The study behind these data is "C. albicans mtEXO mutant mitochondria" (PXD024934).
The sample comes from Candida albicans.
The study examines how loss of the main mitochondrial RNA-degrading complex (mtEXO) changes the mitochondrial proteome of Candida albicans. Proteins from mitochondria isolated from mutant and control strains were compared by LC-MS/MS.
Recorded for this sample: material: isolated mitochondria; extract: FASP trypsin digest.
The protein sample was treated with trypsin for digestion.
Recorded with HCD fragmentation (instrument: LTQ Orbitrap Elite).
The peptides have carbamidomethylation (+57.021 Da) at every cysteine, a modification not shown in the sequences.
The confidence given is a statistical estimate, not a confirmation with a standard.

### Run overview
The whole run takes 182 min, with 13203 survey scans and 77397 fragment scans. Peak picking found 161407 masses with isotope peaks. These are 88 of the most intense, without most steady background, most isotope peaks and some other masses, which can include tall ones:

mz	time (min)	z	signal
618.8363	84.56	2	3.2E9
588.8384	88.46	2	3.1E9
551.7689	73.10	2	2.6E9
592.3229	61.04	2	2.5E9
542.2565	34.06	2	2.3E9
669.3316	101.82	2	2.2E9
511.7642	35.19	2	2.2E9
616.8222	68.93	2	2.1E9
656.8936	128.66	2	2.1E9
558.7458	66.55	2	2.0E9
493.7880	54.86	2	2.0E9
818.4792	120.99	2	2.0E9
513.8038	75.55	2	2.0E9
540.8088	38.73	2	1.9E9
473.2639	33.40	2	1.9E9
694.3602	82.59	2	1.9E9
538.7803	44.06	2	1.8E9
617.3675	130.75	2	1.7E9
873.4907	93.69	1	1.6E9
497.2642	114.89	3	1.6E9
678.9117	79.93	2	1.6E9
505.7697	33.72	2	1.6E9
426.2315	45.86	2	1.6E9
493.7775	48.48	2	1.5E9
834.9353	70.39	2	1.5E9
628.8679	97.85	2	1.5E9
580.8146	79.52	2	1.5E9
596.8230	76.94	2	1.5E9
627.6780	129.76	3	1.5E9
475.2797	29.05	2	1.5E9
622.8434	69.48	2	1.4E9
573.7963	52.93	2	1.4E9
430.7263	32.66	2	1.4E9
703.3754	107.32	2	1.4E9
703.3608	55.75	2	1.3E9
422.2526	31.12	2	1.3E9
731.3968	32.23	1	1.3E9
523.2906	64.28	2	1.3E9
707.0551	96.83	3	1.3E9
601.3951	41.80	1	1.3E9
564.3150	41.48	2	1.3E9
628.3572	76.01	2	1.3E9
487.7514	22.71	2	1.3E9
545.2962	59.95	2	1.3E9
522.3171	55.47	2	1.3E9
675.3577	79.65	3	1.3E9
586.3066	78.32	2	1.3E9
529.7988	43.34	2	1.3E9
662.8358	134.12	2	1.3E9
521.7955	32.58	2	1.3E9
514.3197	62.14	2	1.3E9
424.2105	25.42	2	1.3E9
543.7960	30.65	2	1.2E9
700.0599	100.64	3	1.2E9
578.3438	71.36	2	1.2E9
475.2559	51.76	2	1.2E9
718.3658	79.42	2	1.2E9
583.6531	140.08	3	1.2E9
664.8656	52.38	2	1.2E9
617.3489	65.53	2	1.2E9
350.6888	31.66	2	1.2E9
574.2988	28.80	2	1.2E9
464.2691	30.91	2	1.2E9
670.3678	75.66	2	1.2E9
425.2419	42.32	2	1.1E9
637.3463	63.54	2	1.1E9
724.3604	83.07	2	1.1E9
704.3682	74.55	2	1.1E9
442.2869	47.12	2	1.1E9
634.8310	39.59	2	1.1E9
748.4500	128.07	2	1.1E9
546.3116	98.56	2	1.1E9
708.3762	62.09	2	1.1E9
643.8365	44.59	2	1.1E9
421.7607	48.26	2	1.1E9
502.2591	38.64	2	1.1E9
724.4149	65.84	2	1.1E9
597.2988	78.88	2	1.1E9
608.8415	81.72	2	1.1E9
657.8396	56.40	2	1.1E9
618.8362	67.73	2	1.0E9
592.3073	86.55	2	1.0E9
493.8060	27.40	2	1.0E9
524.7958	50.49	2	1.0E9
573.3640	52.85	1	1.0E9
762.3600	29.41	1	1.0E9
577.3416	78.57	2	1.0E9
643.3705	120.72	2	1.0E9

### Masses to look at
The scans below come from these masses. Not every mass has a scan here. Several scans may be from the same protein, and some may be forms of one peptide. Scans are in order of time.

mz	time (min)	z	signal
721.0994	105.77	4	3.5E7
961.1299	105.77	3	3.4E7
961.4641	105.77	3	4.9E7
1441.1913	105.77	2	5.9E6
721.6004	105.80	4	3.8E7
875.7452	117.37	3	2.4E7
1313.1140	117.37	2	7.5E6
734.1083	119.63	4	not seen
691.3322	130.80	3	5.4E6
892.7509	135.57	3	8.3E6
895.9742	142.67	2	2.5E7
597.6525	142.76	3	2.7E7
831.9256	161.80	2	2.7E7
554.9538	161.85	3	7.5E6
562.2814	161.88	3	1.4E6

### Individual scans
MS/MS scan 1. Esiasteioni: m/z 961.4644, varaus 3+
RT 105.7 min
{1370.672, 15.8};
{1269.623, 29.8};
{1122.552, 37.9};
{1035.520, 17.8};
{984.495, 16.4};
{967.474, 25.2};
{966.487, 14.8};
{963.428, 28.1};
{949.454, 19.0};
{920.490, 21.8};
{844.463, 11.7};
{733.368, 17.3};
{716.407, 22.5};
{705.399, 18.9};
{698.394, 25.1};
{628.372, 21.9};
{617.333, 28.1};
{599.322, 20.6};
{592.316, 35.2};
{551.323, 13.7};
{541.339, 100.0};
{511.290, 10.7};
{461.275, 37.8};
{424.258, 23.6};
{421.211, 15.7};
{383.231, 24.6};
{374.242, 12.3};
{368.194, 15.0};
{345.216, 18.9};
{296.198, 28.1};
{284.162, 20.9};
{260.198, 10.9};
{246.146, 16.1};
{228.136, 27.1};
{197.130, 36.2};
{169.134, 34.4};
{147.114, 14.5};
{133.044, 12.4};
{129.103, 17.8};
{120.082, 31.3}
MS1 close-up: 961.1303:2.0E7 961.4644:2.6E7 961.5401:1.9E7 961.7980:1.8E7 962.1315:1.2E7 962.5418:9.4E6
Matched peaks:
- immonium F, 120.082
- y1-H2O, 129.103
- immonium C(cam), 133.044
- y1, 147.114
- internal PV-CO, 169.134
- internal PV, 197.130
- internal NL, 228.136
- y2, 260.198
- b3-H2O, 368.194
- y3, 374.242
- y4, 461.275
- y5, 592.316
- y6, 705.399
- b6-NH3, 733.368
- y8, 920.490
- y17++, 949.454
- b8-H2O, 966.487
- b8-NH3, 967.474
- b8, 984.495
- y9, 1035.520
- y10, 1122.552
- y11, 1269.623
- y12, 1370.672
Best hit: QKENHISFPVGNCTFSDSQIMSNLK with an M+1 precursor (secure, 99%)
Source protein: Mitochondrial 54S ribosomal protein MRPL1 (CAALFM_C500030WA, A0A1D8PMT8)

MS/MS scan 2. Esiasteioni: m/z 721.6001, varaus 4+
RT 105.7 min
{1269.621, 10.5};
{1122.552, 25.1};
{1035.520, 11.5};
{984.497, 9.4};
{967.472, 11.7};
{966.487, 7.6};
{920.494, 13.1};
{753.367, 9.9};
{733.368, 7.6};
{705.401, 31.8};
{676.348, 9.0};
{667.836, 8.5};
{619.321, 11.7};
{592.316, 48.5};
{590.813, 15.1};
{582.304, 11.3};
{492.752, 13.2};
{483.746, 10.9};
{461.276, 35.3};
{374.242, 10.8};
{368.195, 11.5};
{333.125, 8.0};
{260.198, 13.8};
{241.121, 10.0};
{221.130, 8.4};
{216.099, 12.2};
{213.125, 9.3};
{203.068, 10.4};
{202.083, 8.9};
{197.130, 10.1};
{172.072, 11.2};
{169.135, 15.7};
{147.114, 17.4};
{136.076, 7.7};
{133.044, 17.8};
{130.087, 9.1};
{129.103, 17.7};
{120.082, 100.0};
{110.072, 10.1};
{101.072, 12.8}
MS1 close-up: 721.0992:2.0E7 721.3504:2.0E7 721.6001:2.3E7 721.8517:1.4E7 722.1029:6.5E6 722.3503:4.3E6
Matched peaks:
- a1, 101.072
- immonium H, 110.072
- immonium F, 120.082
- y1-H2O, 129.103
- y1-NH3, 130.087
- immonium C(cam), 133.044
- y1, 147.114
- internal PV-CO, 169.135
- internal GN, 172.072
- internal PV, 197.130
- internal SN, 202.083
- internal SD, 203.068
- internal SQ, 216.099
- y2, 260.198
- internal MSN, 333.125
- b3-H2O, 368.195
- y3, 374.242
- y4, 461.276
- b8-H2O++, 483.746
- b8++, 492.752
- b10-NH3++, 582.304
- b10++, 590.813
- y5, 592.316
- b11++, 619.321
- b12-NH3++, 667.836
- b12++, 676.348
- y6, 705.401
- b6-NH3, 733.368
- y8, 920.494
- b8-H2O, 966.487
- b8-NH3, 967.472
- b8, 984.497
- y9, 1035.520
- y10, 1122.552
- y11, 1269.621
Best hit: QKENHISFPVGNCTFSDSQIMSNLK with an M+2 precursor (secure, 98%)
Source protein: Mitochondrial 54S ribosomal protein MRPL1 (CAALFM_C500030WA, A0A1D8PMT8)

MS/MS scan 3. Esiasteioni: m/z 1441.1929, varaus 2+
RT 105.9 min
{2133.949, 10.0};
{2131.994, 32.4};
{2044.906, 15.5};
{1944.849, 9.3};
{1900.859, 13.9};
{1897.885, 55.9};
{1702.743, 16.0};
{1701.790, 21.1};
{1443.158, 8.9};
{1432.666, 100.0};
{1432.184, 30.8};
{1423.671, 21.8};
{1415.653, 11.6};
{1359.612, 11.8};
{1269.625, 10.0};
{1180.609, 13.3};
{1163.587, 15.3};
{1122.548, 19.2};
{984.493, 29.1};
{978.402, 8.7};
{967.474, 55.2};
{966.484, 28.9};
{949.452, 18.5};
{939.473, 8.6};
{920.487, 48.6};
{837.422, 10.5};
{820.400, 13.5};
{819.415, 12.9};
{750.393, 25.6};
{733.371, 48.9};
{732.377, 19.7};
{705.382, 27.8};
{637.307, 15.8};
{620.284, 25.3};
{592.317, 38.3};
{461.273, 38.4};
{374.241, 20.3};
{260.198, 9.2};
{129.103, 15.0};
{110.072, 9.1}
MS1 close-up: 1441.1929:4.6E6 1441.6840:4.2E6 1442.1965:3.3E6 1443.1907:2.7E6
Matched peaks:
- immonium H, 110.072
- y1-H2O, 129.103
- y2, 260.198
- y3, 374.241
- y4, 461.273
- y5, 592.317
- b5-NH3, 620.284
- b5, 637.307
- b6-H2O, 732.377
- b6-NH3, 733.371
- b6, 750.393
- b7-H2O, 819.415
- b7-NH3, 820.400
- b7, 837.422
- y8, 920.487
- y17++, 949.452
- b8-H2O, 966.484
- b8-NH3, 967.474
- b8, 984.493
- y10, 1122.548
- b10-NH3, 1163.587
- b10, 1180.609
- y11, 1269.625
- b24-NH3++, 1359.612
- p-H2O++, 1432.184
- p-NH3++, 1432.666
- y15, 1701.790
- y17, 1897.885
- b17-NH3, 1944.849
- y19, 2131.994
Best hit: QKENHISFPVGNCTFSDSQIMSNLK (secure, 99%)
Source protein: Mitochondrial 54S ribosomal protein MRPL1 (CAALFM_C500030WA, A0A1D8PMT8)

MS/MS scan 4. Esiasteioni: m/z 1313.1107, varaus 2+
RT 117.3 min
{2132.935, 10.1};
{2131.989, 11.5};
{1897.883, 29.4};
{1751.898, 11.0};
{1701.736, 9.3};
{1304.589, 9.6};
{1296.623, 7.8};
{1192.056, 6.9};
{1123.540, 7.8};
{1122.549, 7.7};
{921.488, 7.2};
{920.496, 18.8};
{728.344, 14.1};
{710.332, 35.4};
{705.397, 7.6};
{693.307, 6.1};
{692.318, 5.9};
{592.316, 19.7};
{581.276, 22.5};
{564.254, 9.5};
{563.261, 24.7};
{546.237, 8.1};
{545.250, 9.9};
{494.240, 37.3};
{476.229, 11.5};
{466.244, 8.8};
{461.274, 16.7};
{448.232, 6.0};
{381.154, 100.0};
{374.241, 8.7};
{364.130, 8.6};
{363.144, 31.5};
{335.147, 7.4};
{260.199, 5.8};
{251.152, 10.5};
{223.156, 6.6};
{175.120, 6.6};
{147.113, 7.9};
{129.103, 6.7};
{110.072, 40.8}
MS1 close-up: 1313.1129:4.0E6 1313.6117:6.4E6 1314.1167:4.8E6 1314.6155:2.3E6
Relative to scan 3, the neutral mass is about 256.16 Da lighter. Shared peaks include that scan's y2, y3, y4, y5, y8, y10, y17 and y19. Shifted by that mass: scan 3's b6 to 494.240 (b4 here), b8 to 728.344 (b6 here).
Matched peaks:
- immonium H, 110.072
- y1-H2O, 129.103
- y1, 147.113
- internal HI-CO, 223.156
- internal HI, 251.152
- y2, 260.199
- b3-H2O, 363.144
- b3-NH3, 364.130
- y3, 374.241
- b3, 381.154
- y4, 461.274
- a4, 466.244
- b4-H2O, 476.229
- b4, 494.240
- b5-H2O, 563.261
- b5-NH3, 564.254
- b5, 581.276
- y5, 592.316
- y6, 705.397
- b6-H2O, 710.332
- b6, 728.344
- y8, 920.496
- y10, 1122.549
- p-NH3++, 1304.589
- y17, 1897.883
- y19, 2131.989
Best hit: ENHISFPVGNCTFSDSQIMSNLK (secure, 99%)
Source protein: Mitochondrial 54S ribosomal protein MRPL1 (CAALFM_C500030WA, A0A1D8PMT8)

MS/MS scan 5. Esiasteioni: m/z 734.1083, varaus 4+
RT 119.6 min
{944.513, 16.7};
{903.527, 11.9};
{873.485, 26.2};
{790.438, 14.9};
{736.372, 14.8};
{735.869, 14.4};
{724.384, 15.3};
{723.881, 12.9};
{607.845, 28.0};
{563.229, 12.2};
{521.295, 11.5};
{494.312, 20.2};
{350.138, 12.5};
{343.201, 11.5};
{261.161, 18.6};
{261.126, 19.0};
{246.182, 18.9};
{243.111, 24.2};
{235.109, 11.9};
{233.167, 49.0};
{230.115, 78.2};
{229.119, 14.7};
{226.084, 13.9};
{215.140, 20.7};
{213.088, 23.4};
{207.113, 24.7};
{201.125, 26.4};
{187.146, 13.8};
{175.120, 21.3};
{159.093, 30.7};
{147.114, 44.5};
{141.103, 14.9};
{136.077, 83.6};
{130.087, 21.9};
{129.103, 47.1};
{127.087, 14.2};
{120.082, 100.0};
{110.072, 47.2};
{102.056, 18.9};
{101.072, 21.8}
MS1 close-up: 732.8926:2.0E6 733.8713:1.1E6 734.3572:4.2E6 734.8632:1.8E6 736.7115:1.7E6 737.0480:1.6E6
Matched peaks:
- immonium Q, 101.072
- immonium E, 102.056
- immonium H, 110.072
- immonium F, 120.082
- y1-H2O, 129.103
- y1-NH3, 130.087
- y1, 147.114
- a2, 233.167
- b2, 261.161
- y4, 494.312
Best hit: FINQELTPDMFTHAFATQEM(ox)APHLK (uncertain, 40%) / FINQELTPDM(ox)FTHAFATQEMAPHLK (outside chance, 15%)
Source protein: Mitochondrial 54S ribosomal protein MRPL1 (CAALFM_C500030WA, A0A1D8PMT8), if the peptide is right

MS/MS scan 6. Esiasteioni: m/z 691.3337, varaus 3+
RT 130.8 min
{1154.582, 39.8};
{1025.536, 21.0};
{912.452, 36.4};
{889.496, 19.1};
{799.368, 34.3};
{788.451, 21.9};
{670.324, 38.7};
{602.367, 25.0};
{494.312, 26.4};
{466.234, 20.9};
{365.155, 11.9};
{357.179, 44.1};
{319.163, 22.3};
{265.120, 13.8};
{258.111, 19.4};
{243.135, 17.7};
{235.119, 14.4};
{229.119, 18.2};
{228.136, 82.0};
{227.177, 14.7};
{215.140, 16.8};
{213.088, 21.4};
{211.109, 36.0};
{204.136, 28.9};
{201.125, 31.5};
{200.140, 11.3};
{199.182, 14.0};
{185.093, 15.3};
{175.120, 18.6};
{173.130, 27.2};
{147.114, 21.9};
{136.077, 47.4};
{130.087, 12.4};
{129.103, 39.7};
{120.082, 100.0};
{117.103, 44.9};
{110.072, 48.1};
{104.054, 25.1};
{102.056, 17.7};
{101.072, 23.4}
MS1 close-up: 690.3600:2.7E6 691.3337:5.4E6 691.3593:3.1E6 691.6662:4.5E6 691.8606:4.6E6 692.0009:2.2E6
Matched peaks:
- immonium Q, 101.072
- immonium E, 102.056
- immonium M, 104.054
- immonium H, 110.072
- immonium F, 120.082
- y1-H2O, 129.103
- y1-NH3, 130.087
- y1, 147.114
- a2, 185.093
- b2, 213.088
- b6++, 365.155
- y4, 494.312
Best hit: PDMFTHAFATQEMAPHLK (uncertain, 60%)
Source protein: Mitochondrial 54S ribosomal protein MRPL1 (CAALFM_C500030WA, A0A1D8PMT8), if the peptide is right

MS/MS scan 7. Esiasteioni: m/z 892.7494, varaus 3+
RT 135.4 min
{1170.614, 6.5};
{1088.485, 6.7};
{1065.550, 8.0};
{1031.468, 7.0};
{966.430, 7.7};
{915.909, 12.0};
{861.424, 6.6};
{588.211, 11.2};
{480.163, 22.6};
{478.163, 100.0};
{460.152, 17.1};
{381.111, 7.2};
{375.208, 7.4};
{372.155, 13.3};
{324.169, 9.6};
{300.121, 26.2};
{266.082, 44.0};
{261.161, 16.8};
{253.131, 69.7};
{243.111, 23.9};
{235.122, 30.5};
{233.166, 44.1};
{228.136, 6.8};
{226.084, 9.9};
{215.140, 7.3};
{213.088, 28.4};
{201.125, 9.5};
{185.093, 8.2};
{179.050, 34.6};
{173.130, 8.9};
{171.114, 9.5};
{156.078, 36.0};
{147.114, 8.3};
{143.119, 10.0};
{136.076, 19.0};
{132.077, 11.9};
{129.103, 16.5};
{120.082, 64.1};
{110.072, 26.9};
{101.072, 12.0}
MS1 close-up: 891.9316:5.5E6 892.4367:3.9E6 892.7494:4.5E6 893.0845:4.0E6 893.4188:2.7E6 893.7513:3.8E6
Matched peaks:
- immonium Q, 101.072
- immonium H, 110.072
- immonium F, 120.082
- y1, 156.078
- a2, 233.166
- y2-H2O, 235.122
- y2, 253.131
- b2, 261.161
- y3, 324.169
- internal NQE, 372.155
- b3, 375.208
- y16++, 915.909
- y17++, 966.430
- y9, 1031.468
Best hit: FINQELTPDMFTHAFATQEMAPH (probable, 90%)
Source protein: Mitochondrial 54S ribosomal protein MRPL1 (CAALFM_C500030WA, A0A1D8PMT8)

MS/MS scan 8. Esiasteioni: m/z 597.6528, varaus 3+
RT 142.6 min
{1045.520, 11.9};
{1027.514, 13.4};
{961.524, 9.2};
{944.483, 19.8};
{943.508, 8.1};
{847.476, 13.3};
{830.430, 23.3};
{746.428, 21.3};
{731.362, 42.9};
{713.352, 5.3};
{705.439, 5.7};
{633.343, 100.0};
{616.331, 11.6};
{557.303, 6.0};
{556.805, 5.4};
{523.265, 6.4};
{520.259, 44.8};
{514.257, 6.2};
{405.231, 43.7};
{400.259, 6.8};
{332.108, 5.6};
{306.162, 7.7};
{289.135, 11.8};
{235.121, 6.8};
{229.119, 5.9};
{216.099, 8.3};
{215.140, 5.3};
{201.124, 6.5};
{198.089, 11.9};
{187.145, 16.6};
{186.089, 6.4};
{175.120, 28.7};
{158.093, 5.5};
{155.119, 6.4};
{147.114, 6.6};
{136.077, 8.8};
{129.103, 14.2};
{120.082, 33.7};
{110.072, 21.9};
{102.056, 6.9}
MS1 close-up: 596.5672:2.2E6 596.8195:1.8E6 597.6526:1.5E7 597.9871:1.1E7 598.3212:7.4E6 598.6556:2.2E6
Matched peaks:
- y1-NH3, 158.093
- y1, 175.120
- internal TI-CO, 187.145
- internal NT-H2O, 198.089
- internal LD-CO, 201.124
- internal TI, 215.140
- internal NT, 216.099
- internal LD, 229.119
- y2-NH3, 289.135
- y2, 306.162
- b4, 400.259
- y3, 405.231
- b10-H2O++, 514.257
- y4, 520.259
- b10++, 523.265
- b6, 616.331
- y5, 633.343
- b7-H2O, 713.352
- b7, 731.362
- y6, 746.428
- b8, 830.430
- y7, 847.476
- y8-H2O, 943.508
- b9, 944.483
- y8, 961.524
- b10-H2O, 1027.514
- b10, 1045.520
Best hit: KGTITDDVNTILDVMR (secure, 99%)
Source protein: Mitochondrial 54S ribosomal protein MRPL1 (CAALFM_C500030WA, A0A1D8PMT8)

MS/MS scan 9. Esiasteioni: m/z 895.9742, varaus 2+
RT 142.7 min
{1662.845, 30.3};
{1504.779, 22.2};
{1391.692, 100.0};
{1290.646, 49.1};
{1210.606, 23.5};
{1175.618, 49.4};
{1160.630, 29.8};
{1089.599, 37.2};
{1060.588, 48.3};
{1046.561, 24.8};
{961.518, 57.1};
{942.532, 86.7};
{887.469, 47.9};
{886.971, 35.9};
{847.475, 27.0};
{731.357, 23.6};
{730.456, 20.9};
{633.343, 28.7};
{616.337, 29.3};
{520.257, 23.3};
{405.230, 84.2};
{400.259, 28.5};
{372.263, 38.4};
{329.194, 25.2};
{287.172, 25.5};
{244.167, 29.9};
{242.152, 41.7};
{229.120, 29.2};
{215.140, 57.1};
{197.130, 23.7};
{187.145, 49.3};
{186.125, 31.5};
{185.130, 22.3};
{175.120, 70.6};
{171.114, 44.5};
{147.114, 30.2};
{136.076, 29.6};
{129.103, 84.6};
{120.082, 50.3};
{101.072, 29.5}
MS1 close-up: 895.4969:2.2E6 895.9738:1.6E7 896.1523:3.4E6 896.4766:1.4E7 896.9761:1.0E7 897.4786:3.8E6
The same neutral mass as scan 8, in a different charge state and at about the same time. The peaks in common include scan 8's b6, b7, y1, y3, y4, y5, y7 and y8.
Matched peaks:
- y1, 175.120
- b2, 186.125
- internal TI-CO, 187.145
- internal TI-H2O, 197.130
- internal TI, 215.140
- internal LD, 229.120
- b3, 287.172
- a4, 372.263
- b4, 400.259
- y3, 405.230
- y4, 520.257
- b6, 616.337
- y5, 633.343
- b7, 731.357
- y7, 847.475
- p-H2O++, 886.971
- p-NH3++, 887.469
- y8, 961.518
- y9, 1060.588
- y10, 1175.618
- y11, 1290.646
- y12, 1391.692
- y13, 1504.779
- y15, 1662.845
Best hit: KGTITDDVNTILDVMR (secure, 99%)
Source protein: Mitochondrial 54S ribosomal protein MRPL1 (CAALFM_C500030WA, A0A1D8PMT8)

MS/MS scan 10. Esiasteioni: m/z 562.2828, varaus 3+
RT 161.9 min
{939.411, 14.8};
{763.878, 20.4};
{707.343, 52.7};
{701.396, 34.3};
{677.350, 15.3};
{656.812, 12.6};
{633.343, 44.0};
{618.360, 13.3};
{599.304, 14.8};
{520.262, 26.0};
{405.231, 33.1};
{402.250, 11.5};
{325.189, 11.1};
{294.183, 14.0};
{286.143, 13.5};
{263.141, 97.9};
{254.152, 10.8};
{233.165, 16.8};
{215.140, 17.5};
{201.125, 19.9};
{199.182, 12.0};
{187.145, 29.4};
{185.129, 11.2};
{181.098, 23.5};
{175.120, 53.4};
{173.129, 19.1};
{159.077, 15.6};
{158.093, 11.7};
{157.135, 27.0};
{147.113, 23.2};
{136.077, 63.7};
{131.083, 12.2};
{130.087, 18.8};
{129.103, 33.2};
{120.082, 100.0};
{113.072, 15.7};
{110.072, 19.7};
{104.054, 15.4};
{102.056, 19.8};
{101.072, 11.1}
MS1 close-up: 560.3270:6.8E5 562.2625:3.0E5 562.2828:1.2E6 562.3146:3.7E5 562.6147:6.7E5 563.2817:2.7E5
Against scan 9, the neutral mass is about 106.11 Da lighter. Recurring here: scan 9's y1, y3, y4 and y5.
Matched peaks:
- immonium M, 104.054
- a2, 131.083
- y1-NH3, 158.093
- b2, 159.077
- y1, 175.120
- b3-H2O, 254.152
- y3, 405.231
- y4, 520.262
- y10++, 599.304
- y5, 633.343
- y11++, 656.812
- y12++, 707.343
- y13++, 763.878
- b9, 939.411
Best hit: GTITDDVNTILDVMR + a sodium ion in place of a proton (+21.982 Da) (site open) (probable, 90%)
Source protein: Mitochondrial 54S ribosomal protein MRPL1 (CAALFM_C500030WA, A0A1D8PMT8)

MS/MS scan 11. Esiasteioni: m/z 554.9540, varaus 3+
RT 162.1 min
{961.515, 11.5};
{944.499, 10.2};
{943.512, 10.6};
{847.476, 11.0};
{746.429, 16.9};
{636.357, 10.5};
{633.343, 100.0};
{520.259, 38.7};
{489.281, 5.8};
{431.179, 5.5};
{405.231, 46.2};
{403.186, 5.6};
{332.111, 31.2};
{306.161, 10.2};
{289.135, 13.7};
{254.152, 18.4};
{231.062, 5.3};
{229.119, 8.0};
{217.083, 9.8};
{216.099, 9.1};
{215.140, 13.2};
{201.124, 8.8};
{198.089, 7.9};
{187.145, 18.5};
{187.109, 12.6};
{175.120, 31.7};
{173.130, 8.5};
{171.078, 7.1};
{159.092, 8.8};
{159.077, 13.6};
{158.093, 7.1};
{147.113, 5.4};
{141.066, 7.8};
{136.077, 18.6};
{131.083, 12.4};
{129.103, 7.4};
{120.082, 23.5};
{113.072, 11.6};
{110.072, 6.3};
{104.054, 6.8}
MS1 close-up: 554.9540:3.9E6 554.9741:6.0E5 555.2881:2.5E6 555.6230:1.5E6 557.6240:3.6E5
Compared with scan 10, this peptide measures about 21.99 Da lighter. Shared peaks include that scan's b2, y1, y3, y4 and y5.
Matched peaks:
- immonium M, 104.054
- a2, 131.083
- b2-H2O, 141.066
- y1-NH3, 158.093
- b2, 159.077
- y1, 175.120
- internal TI-CO, 187.145
- internal NT-H2O, 198.089
- internal LD-CO, 201.124
- internal TI, 215.140
- internal NT, 216.099
- internal TD, 217.083
- internal LD, 229.119
- internal DD, 231.062
- b3-H2O, 254.152
- y2-NH3, 289.135
- y2, 306.161
- internal TDD, 332.111
- y3, 405.231
- internal TDDV, 431.179
- y4, 520.259
- y5, 633.343
- y6, 746.429
- y7, 847.476
- y8-H2O, 943.512
- y8-NH3, 944.499
- y8, 961.515
Best hit: GTITDDVNTILDVMR (secure, 99%)
Source protein: Mitochondrial 54S ribosomal protein MRPL1 (CAALFM_C500030WA, A0A1D8PMT8)

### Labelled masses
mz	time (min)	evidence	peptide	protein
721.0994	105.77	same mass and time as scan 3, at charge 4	QKENHISFPVGNCTFSDSQIMSNLK	Mitochondrial 54S ribosomal protein MRPL1 (A0A1D8PMT8)
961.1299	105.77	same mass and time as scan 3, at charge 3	QKENHISFPVGNCTFSDSQIMSNLK	Mitochondrial 54S ribosomal protein MRPL1 (A0A1D8PMT8)
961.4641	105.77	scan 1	QKENHISFPVGNCTFSDSQIMSNLK with an M+1 precursor	Mitochondrial 54S ribosomal protein MRPL1 (A0A1D8PMT8)
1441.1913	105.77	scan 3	QKENHISFPVGNCTFSDSQIMSNLK	Mitochondrial 54S ribosomal protein MRPL1 (A0A1D8PMT8)
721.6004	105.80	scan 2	QKENHISFPVGNCTFSDSQIMSNLK with an M+2 precursor	Mitochondrial 54S ribosomal protein MRPL1 (A0A1D8PMT8)
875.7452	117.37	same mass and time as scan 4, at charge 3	ENHISFPVGNCTFSDSQIMSNLK	Mitochondrial 54S ribosomal protein MRPL1 (A0A1D8PMT8)
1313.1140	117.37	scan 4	ENHISFPVGNCTFSDSQIMSNLK	Mitochondrial 54S ribosomal protein MRPL1 (A0A1D8PMT8)
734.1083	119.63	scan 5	FINQELTPDMFTHAFATQEM(ox)APHLK (only a guess)	Mitochondrial 54S ribosomal protein MRPL1 (A0A1D8PMT8), if the peptide is right
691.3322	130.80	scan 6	PDMFTHAFATQEMAPHLK (uncertain)	Mitochondrial 54S ribosomal protein MRPL1 (A0A1D8PMT8), if the peptide is right
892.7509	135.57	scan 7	FINQELTPDMFTHAFATQEMAPH	Mitochondrial 54S ribosomal protein MRPL1 (A0A1D8PMT8)
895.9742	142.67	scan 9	KGTITDDVNTILDVMR	Mitochondrial 54S ribosomal protein MRPL1 (A0A1D8PMT8)
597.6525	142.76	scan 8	KGTITDDVNTILDVMR	Mitochondrial 54S ribosomal protein MRPL1 (A0A1D8PMT8)
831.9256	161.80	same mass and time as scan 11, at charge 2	GTITDDVNTILDVMR	Mitochondrial 54S ribosomal protein MRPL1 (A0A1D8PMT8)
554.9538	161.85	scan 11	GTITDDVNTILDVMR	Mitochondrial 54S ribosomal protein MRPL1 (A0A1D8PMT8)
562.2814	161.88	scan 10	GTITDDVNTILDVMR and a sodium ion in place of a proton (+21.982 Da), position not fixed by the fragments	Mitochondrial 54S ribosomal protein MRPL1 (A0A1D8PMT8)

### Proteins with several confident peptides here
- Scans 1, 2, 3, 4, 7, 8, 9, 10 and 11: 5 peptides of Mitochondrial 54S ribosomal protein MRPL1 (CAALFM_C500030WA, A0A1D8PMT8). These scans cover residues 145-167, 186-201 and 207-231 of its 269 residues. Scans 5 and 6 may belong here too.